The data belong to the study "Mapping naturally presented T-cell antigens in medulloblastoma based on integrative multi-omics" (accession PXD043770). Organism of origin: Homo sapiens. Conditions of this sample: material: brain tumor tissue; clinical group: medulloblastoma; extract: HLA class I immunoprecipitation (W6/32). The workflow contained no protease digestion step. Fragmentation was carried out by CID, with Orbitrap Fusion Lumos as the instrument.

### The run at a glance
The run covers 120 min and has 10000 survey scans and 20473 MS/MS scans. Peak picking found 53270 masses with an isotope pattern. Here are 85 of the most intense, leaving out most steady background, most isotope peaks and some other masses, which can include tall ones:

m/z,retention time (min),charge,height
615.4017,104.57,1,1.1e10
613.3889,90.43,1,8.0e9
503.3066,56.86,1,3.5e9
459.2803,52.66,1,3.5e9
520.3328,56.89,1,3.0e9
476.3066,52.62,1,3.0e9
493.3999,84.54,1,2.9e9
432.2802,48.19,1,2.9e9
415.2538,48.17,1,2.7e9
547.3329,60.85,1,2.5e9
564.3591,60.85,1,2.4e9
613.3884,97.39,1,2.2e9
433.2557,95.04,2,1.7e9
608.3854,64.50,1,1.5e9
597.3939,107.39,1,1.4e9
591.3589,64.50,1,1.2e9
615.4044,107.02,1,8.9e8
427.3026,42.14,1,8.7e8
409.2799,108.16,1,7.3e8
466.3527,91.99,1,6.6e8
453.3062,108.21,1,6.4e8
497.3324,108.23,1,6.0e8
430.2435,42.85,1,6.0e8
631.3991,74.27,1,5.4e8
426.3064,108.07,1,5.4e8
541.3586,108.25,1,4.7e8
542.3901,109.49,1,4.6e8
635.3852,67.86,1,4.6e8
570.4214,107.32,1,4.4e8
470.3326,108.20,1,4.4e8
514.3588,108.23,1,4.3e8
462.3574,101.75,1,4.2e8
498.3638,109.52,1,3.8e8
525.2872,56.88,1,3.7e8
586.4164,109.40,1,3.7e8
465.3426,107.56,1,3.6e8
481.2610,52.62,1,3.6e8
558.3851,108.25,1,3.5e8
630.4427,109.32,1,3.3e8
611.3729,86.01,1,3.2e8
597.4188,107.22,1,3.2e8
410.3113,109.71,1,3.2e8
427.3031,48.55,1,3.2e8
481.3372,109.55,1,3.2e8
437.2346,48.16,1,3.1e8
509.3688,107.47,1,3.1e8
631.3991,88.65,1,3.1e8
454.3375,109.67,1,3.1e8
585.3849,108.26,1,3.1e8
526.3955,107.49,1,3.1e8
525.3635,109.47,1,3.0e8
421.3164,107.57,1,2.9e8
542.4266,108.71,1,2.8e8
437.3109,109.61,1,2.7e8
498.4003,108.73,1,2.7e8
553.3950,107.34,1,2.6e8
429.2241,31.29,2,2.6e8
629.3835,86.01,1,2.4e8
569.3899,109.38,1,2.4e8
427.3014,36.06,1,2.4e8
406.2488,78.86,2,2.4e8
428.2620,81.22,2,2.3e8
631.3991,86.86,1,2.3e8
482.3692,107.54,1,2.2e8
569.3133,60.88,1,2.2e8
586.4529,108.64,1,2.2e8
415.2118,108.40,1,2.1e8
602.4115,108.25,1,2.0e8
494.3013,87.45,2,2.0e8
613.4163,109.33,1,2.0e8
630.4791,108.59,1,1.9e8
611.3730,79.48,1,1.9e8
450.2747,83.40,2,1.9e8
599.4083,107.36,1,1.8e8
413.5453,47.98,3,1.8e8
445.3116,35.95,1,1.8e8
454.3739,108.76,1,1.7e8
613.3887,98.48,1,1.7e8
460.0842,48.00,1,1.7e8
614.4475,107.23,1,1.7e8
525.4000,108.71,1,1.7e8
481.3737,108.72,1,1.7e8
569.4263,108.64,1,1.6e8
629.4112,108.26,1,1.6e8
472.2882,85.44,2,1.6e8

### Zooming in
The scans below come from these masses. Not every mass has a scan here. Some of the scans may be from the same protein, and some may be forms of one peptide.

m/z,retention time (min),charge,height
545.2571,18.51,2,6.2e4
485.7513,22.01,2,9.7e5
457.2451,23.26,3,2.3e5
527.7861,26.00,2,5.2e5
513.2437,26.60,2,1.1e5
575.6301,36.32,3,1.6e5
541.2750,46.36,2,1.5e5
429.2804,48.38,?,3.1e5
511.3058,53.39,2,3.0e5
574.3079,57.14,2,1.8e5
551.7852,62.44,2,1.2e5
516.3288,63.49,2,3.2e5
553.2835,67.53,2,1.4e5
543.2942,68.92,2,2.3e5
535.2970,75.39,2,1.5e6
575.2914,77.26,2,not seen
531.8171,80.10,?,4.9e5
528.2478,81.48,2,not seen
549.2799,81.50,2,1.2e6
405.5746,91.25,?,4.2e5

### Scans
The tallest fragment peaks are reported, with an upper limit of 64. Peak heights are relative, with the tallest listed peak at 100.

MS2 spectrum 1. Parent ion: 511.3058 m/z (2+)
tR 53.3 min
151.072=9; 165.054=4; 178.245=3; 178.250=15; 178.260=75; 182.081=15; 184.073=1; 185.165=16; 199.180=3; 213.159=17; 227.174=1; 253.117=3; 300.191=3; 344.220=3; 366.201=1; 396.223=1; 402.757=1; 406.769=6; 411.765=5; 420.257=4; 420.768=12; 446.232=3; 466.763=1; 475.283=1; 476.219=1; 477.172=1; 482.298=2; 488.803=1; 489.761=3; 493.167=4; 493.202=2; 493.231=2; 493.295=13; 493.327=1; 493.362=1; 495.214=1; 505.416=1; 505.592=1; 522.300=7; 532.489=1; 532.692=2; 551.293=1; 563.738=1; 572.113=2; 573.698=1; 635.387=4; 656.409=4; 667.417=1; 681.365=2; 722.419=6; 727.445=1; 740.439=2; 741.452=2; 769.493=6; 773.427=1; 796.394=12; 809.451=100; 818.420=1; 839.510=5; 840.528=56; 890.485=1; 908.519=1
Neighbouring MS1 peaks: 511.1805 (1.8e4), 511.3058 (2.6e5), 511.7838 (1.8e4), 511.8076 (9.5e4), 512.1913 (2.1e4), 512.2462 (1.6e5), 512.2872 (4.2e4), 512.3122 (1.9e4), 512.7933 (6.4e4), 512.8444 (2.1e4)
Best match: IVSSLRLAY
Conf.: 0.99
From: ADP-ribosylation factor GTPase-activating protein 3 (ARFGAP3, Q9NP61)
Peak labels: 182.08 y1; 185.17 a2; 213.16 b2; 253.12 y2; 300.19 b3; 366.20 y3; 396.22 y7-H2O++; 411.77 b8-H2O++; 420.77 b8++; 482.30 b5-H2O; 522.30 y4; 635.39 y5; 656.41 b6; 722.42 y6; 769.49 b7; 809.45 y7; 840.53 b8; 908.52 y8

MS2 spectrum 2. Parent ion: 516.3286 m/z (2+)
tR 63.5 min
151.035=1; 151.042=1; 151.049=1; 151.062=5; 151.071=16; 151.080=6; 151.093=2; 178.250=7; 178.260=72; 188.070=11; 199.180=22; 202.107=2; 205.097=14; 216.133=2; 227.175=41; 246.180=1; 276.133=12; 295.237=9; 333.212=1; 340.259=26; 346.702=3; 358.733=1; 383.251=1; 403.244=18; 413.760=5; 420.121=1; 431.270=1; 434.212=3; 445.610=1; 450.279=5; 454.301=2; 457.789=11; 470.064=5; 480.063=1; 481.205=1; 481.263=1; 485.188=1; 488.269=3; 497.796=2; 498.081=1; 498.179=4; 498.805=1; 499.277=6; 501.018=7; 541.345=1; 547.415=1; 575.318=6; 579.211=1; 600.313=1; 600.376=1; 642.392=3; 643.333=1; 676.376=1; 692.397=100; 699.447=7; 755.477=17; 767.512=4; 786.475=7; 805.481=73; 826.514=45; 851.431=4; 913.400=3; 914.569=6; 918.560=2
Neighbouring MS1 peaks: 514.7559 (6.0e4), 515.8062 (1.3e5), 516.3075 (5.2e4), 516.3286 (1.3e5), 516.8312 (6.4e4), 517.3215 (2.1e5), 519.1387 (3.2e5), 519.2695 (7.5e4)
Best match: ILLPYVSKV
Conf.: 0.99
From: Endosomal/lysosomal proton channel TMEM175 (TMEM175, Q9BSA9)
Peak labels: 199.18 a2; 216.13 int(SK); 227.18 b2; 246.18 y2; 333.21 y3; 340.26 b3; 346.70 y6++; 403.24 y7++; 457.79 b8++; 575.32 int(PYVSK); 600.38 b5; 692.40 y6; 699.45 b6; 786.48 b7; 805.48 y7; 914.57 b8; 918.56 y8

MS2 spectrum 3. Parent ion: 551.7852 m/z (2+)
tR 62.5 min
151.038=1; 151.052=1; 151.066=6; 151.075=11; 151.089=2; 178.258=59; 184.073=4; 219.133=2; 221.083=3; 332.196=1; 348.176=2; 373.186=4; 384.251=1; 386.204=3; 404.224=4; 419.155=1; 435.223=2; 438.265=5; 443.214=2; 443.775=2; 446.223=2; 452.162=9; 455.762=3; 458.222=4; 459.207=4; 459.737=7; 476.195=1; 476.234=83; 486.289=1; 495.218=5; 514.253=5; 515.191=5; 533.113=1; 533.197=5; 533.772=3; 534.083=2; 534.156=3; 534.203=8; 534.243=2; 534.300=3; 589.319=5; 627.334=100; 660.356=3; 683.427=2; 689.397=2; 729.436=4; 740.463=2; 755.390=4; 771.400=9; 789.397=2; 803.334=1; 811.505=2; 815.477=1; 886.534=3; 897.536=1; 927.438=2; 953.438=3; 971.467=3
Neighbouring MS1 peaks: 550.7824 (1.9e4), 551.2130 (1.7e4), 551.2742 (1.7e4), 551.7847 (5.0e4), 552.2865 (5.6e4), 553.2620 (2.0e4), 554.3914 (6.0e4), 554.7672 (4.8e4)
Best match: AEIEAIQESL
Conf.: 0.99
From: Insulin-like growth factor-binding protein 4 (IGFBP4, P22692)
Peak labels: 219.13 y2; 348.18 y3; 443.21 b4; 458.22 y4-H2O; 459.21 y4-NH3; 476.23 y4; 514.25 b5; 589.32 y5; 627.33 b6; 660.36 y6; 755.39 b7; 789.40 y7; 971.47 b9

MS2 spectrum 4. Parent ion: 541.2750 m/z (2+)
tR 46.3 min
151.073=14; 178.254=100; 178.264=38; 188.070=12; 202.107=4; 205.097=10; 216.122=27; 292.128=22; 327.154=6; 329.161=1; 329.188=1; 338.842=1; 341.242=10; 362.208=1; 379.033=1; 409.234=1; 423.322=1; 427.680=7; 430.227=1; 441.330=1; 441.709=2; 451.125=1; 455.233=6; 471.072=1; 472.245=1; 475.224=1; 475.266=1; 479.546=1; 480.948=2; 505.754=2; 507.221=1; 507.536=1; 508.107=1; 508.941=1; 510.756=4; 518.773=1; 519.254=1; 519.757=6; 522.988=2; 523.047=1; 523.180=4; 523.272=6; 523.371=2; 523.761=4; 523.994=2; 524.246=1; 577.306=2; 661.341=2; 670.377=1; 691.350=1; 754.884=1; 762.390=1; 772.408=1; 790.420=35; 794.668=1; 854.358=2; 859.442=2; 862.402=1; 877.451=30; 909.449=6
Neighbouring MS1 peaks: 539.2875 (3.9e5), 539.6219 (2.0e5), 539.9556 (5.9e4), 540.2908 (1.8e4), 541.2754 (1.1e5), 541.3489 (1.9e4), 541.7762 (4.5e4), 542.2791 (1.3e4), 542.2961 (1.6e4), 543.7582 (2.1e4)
Best match: ATFTRNVSW
Conf.: 0.99
From: Zinc finger protein 555 (ZNF555, Q8NEP9)
Peak labels: 205.10 y1; 292.13 y2; 430.23 b8-H2O++; 455.23 y7++; 505.75 y8++; 577.31 b5; 661.34 y5; 691.35 b6; 762.39 y6; 772.41 b7-H2O; 790.42 b7; 859.44 b8-H2O; 877.45 b8; 909.45 y7

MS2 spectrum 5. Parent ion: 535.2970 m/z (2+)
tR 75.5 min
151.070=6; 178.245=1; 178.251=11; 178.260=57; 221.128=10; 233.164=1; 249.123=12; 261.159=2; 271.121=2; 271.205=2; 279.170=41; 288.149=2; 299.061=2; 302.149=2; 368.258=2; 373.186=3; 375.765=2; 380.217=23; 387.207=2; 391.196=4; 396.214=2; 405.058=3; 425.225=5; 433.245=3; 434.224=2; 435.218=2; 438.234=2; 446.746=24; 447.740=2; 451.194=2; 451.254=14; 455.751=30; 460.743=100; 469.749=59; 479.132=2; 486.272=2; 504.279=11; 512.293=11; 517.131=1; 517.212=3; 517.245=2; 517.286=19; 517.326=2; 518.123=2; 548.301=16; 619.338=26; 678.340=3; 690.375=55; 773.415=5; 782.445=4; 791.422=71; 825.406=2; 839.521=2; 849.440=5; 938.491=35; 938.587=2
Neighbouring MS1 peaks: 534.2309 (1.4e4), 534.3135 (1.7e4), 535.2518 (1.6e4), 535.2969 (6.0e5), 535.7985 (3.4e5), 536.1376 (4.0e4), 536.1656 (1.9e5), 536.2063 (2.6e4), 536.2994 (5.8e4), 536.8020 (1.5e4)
Best match: MRFLAATFL
Conf.: 0.99
From: NPC intracellular cholesterol transporter 2 (NPC2, P61916)
Peak labels: 221.13 int(TF-CO); 249.12 int(TF); 261.16 y2-H2O; 271.12 b2-NH3; 279.17 y2; 288.15 b2; 380.22 y3; 387.21 b7-H2O++; 391.20 int(AATF); 396.21 b7++; 433.25 y4-H2O; 435.22 b3; 451.25 y4; 460.74 b8-H2O++; 469.75 b8++; 504.28 y5-H2O; 548.30 b4; 619.34 b5; 690.38 b6; 773.42 b7-H2O; 782.45 y7; 791.42 b7; 938.49 b8

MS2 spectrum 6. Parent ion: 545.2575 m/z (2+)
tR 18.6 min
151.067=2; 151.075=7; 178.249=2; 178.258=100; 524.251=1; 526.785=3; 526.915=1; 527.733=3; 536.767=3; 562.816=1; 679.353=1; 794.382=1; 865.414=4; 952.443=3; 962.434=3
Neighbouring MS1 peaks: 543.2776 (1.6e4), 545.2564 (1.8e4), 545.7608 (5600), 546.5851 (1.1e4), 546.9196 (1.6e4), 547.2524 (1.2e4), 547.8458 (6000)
Best match: HSADLNRNY
Conf.: 0.90
From: Tyrosine-protein phosphatase non-receptor type 12 (PTPN12, Q05209)
Peak labels: 524.25 b5; 679.35 y5; 794.38 b7; 865.41 y7; 952.44 y8

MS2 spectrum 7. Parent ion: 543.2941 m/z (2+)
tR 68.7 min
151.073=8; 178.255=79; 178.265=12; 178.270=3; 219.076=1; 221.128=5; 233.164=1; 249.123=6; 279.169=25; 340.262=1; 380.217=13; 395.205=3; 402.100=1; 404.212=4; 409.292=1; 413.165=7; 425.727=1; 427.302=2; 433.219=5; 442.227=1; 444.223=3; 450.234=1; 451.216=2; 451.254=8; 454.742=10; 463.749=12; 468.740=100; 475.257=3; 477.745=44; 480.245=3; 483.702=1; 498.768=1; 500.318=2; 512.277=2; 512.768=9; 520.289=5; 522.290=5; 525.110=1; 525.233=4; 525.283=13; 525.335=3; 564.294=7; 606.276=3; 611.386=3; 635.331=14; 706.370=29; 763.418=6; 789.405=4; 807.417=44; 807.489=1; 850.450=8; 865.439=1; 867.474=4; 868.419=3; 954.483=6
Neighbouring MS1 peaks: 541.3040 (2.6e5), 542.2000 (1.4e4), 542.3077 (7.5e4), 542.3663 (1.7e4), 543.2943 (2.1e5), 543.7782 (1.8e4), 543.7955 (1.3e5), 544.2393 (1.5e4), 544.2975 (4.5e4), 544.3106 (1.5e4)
Against scan 5, this peptide measures about 15.99 Da heavier. Shared peaks include that scan's y2, y3 and y4. Moved by the same mass, divided by the ion's charge: scan 5's b4 to 564.29, b5 to 635.33, b6 to 706.37, b7 to 807.42, b7++ to 404.21.
Best match: M(ox)RFLAATFL
Conf.: 0.99
From: NPC intracellular cholesterol transporter 2 (NPC2, P61916)
Peak labels: 221.13 int(TF-CO); 249.12 int(TF); 279.17 y2; 380.22 y3; 395.21 b7-H2O++; 404.21 b7++; 451.25 y4; 468.74 b8-H2O++; 477.75 b8++; 522.29 y5; 564.29 b4; 635.33 b5; 706.37 b6; 789.41 b7-H2O; 807.42 b7; 954.48 b8

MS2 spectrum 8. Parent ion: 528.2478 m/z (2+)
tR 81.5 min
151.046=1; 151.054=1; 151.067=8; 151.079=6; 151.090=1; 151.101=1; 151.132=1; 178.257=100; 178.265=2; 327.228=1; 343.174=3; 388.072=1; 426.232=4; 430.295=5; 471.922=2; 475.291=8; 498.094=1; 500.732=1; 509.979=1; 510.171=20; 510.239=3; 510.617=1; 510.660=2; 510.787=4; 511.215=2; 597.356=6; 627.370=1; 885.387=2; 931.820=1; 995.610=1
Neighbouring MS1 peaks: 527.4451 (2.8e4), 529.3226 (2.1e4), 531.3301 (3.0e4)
Best match: no reliable match

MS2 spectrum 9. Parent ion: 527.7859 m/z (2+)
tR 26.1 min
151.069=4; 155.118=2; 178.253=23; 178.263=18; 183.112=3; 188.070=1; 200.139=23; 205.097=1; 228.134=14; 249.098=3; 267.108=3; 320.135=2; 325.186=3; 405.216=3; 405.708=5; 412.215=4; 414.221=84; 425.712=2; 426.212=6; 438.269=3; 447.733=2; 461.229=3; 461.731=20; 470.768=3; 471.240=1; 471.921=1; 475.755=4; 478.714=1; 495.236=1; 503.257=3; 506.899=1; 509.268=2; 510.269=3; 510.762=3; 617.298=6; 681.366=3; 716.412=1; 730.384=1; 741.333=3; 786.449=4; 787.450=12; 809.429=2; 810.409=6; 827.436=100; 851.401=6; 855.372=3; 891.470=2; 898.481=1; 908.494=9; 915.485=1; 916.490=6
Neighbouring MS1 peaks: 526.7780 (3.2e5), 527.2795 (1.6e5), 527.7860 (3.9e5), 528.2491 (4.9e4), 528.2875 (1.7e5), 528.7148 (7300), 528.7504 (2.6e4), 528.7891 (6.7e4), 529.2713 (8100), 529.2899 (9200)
Best match: NLPINGNGKQ
Conf.: 0.99
From: Glutathione S-transferase P (GSTP1, P09211)
Peak labels: 200.14 a2; 228.13 b2; 325.19 b3; 405.71 y8-NH3++; 414.22 y8++; 438.27 b4; 470.77 y9++; 503.26 y5; 617.30 y6; 730.38 y7; 810.41 y8-NH3; 827.44 y8; 891.47 b9-NH3; 908.49 b9
Likely interfering peptide: VTNPHSSQW/2 at m/z 528.25, with 205.10 y1; 412.22 b4; 741.33 y6; 851.40 b8; 855.37 y7

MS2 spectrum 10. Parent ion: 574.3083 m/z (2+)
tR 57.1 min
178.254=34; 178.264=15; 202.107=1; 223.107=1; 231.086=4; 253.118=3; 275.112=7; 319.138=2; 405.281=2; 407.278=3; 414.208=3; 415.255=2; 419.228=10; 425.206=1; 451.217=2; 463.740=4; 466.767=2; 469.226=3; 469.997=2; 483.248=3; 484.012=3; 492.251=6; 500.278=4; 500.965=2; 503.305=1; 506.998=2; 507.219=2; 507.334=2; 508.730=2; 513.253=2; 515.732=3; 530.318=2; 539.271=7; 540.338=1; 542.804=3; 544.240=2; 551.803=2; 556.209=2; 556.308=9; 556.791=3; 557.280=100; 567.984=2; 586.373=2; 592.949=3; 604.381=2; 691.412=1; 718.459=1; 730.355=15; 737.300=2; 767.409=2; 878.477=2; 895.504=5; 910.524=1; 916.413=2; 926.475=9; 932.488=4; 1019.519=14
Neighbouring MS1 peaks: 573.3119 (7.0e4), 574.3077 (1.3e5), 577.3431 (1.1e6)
Best match: KSFKLSGFSF
Conf.: 0.90
From: Myristoylated alanine-rich C-kinase substrate (MARCKS, P29966)
Peak labels: 253.12 y2; 544.24 y5; 586.37 b5-H2O; 604.38 b5; 691.41 b6; 767.41 y7-H2O; 878.48 b8-NH3; 895.50 b8; 932.49 y8; 1019.52 y9

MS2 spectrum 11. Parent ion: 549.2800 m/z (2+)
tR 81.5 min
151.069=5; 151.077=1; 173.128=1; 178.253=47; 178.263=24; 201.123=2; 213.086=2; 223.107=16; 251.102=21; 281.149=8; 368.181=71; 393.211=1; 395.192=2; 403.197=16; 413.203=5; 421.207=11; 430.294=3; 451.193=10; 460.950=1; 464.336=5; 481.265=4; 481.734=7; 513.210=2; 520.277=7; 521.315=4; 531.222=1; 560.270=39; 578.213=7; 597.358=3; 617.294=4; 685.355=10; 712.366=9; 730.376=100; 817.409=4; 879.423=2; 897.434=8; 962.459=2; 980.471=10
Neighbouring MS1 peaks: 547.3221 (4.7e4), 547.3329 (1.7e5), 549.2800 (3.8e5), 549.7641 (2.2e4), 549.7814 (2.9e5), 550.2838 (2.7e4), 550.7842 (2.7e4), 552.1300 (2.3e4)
Best match: SLPDFGISYV
Conf.: 0.99
From: Fermitin family homolog 3 (FERMT3, Q86UX7)
Peak labels: 173.13 a2; 201.12 b2; 213.09 int(PD); 223.11 int(SY-CO); 251.10 int(SY); 281.15 y2; 368.18 y3; 395.19 b4-H2O; 413.20 b4; 421.21 int(GISY); 481.27 y4; 520.28 y5-H2O; 560.27 b5; 617.29 b6; 685.36 y6; 712.37 b7-H2O; 730.38 b7; 817.41 b8; 879.42 y8-H2O; 897.43 y8; 962.46 b9-H2O; 980.47 b9

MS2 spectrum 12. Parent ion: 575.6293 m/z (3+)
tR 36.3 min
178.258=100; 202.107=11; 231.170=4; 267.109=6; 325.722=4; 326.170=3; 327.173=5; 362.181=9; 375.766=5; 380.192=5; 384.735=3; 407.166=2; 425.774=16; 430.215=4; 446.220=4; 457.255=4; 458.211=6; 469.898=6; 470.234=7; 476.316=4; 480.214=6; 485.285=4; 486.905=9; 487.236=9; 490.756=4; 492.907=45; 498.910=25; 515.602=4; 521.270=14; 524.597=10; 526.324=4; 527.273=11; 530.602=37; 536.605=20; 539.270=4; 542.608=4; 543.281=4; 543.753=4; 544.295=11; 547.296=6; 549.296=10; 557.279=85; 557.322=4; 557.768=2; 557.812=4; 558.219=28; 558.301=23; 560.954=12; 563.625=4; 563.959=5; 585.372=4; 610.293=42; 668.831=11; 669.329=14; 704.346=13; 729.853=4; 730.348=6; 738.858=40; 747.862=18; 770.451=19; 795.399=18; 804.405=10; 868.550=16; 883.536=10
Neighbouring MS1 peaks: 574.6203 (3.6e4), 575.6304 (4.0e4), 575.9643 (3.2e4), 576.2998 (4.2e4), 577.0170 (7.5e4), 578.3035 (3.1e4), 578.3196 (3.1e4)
Best match: no peptide assigned

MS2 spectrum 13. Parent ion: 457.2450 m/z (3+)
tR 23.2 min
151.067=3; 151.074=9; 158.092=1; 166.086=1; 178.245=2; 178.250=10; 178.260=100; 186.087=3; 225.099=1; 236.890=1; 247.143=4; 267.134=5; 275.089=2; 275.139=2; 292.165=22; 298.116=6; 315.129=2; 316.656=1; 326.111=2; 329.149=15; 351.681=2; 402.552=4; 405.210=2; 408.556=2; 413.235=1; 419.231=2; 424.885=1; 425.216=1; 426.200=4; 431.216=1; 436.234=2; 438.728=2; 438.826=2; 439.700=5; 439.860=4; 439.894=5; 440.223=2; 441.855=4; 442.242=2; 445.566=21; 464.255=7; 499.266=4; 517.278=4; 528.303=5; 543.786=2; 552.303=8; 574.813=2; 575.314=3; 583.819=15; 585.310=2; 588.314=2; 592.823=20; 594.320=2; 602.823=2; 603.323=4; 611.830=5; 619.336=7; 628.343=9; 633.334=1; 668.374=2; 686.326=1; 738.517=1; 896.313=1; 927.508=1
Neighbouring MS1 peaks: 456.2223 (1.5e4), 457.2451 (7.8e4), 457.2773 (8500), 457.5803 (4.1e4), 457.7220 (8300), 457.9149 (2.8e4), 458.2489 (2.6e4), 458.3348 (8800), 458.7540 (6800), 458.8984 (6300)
Best match: NAEKPKNAIHTF
Conf.: 0.99
From: Catalase (CAT, P04040)
Peak labels: 158.09 a2; 166.09 y1; 186.09 b2; 267.13 y2; 315.13 b3; 351.68 y6++; 419.23 y11+++; 425.22 b4-H2O; 426.20 b4-NH3; 464.26 y8++; 499.27 y4-H2O; 517.28 y4; 528.30 y9++; 543.79 b10-NH3++; 552.30 b10++; 583.82 y10-H2O++; 588.31 y5; 592.82 y10++; 602.82 b11++; 619.34 y11-H2O++; 628.34 y11++; 668.37 b6; 927.51 y8

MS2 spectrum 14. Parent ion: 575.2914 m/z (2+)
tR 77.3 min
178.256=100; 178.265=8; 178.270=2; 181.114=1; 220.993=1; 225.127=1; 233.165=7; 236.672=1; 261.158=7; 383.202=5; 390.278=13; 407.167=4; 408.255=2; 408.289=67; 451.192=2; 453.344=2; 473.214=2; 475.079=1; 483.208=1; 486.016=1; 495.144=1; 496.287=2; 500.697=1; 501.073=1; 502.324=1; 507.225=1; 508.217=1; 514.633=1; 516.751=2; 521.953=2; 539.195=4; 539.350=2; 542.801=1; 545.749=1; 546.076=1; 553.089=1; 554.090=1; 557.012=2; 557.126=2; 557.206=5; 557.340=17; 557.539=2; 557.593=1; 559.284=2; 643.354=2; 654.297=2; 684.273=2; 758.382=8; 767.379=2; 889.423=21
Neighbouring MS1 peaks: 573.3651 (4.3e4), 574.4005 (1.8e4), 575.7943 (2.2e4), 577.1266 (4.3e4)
Best match: FLMDFIHQV
Conf.: 0.99
From: Nuclear pore complex protein Nup133 (NUP133, Q8WUM0)
Peak labels: 233.17 a2; 261.16 b2; 383.20 y3; 496.29 y4; 507.23 b4; 516.75 b8++; 643.35 y5; 654.30 b5; 758.38 y6; 767.38 b6; 889.42 y7

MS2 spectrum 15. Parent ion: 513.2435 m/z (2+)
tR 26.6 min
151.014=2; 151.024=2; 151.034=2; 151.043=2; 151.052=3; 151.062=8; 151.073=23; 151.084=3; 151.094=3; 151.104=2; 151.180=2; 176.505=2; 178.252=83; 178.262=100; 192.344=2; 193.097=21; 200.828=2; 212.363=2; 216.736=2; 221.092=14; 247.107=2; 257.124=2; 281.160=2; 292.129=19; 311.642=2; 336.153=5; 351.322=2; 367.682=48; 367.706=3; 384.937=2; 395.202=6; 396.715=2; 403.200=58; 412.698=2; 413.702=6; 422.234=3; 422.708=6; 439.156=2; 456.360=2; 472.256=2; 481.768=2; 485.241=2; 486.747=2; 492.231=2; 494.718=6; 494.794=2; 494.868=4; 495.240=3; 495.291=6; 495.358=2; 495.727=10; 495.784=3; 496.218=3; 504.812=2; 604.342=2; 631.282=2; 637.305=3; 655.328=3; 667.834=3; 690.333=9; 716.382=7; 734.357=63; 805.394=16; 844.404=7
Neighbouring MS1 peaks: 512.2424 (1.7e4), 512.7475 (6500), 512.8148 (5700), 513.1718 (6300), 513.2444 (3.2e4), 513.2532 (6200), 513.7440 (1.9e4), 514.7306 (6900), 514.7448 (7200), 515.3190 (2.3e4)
Best match: GYAPNQGRY
Conf.: 0.99
From: Lipoma-preferred partner (LPP, Q93052)
Peak labels: 193.10 a2; 221.09 b2; 292.13 b3; 367.68 y6++; 395.20 y3; 403.20 y7++; 413.70 b8-H2O++; 422.71 b8++; 631.28 b6; 637.31 y5; 734.36 y6; 805.39 y7; 844.40 b8

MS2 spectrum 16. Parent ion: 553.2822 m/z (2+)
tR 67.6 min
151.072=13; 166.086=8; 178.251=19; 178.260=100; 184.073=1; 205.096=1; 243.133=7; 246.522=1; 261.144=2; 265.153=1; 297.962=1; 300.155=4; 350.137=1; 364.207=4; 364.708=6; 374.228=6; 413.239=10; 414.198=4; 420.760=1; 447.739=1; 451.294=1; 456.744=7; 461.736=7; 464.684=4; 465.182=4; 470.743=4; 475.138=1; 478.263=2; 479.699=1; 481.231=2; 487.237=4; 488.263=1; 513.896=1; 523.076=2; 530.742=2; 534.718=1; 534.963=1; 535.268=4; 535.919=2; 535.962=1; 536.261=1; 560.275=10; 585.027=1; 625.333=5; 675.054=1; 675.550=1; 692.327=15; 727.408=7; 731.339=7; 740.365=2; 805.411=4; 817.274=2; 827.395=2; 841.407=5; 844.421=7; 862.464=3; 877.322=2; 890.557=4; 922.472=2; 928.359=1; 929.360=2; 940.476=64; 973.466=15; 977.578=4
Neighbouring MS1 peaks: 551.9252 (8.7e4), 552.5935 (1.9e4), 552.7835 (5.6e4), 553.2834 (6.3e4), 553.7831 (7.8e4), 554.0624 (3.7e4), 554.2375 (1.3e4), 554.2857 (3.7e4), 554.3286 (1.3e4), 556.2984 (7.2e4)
Best match: KTFTFDTVF
Conf.: 0.95
From: Kinesin-like protein KIF3A (KIF3A, Q9Y496)
Peak labels: 166.09 y1; 265.15 y2; 461.74 b8-H2O++; 470.74 b8++; 478.26 b4; 481.23 y4; 625.33 b5; 740.37 b6; 841.41 b7; 922.47 b8-H2O; 940.48 b8
Likely interfering peptide: GEIIM(ox)GNIEL/2 at m/z 552.78, with 261.14 y2; 300.16 b3; 374.23 y3; 413.24 b4; 560.28 b5; 692.33 y6; 731.34 b7; 805.41 y7; 844.42 b8; 973.47 b9

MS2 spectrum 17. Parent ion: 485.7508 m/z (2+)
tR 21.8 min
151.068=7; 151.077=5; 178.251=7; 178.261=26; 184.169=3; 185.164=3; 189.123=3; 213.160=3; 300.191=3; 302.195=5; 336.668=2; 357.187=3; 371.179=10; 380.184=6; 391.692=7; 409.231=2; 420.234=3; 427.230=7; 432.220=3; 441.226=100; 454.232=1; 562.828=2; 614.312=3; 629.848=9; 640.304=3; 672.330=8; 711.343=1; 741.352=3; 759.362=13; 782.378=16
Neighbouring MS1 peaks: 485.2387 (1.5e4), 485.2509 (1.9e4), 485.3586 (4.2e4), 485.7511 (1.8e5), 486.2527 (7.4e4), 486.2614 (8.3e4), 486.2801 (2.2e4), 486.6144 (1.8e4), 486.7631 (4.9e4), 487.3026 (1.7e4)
Best match: AERPGEAAVA
Conf.: 0.99
From: Myristoylated alanine-rich C-kinase substrate (MARCKS, P29966)
Peak labels: 189.12 y2; 357.19 b3; 391.69 b8++; 432.22 b9-H2O++; 441.23 b9++; 614.31 y7; 640.30 b6; 711.34 b7; 782.38 b8

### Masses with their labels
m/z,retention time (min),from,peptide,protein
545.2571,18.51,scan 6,HSADLNRNY,PTPN12
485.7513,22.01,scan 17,AERPGEAAVA,MARCKS
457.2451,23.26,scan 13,NAEKPKNAIHTF,CAT
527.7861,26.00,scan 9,NLPINGNGKQ,GSTP1
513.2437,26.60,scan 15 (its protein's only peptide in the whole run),GYAPNQGRY,LPP (rests on one peptide)
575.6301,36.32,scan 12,no label,-
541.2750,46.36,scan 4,ATFTRNVSW,ZNF555
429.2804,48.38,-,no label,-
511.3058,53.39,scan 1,IVSSLRLAY,ARFGAP3
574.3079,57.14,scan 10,KSFKLSGFSF,MARCKS
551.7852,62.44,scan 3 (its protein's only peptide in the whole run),AEIEAIQESL,IGFBP4 (rests on one peptide)
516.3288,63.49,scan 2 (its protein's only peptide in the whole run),ILLPYVSKV,TMEM175 (rests on one peptide)
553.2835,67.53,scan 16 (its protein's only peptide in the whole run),KTFTFDTVF,KIF3A (rests on one peptide)
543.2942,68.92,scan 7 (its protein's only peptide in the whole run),M(ox)RFLAATFL,NPC2 (rests on one peptide)
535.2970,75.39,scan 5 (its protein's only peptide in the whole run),MRFLAATFL,NPC2 (rests on one peptide)
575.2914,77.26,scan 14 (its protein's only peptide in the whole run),FLMDFIHQV,NUP133 (rests on one peptide)
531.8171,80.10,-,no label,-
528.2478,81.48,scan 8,no label,-
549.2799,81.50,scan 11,SLPDFGISYV,FERMT3
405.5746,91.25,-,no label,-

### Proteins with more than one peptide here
- Scans 10 and 17: 2 peptides of Myristoylated alanine-rich C-kinase substrate (MARCKS, P29966). These scans cover residues 16-25 and 162-171 of its 332 residues.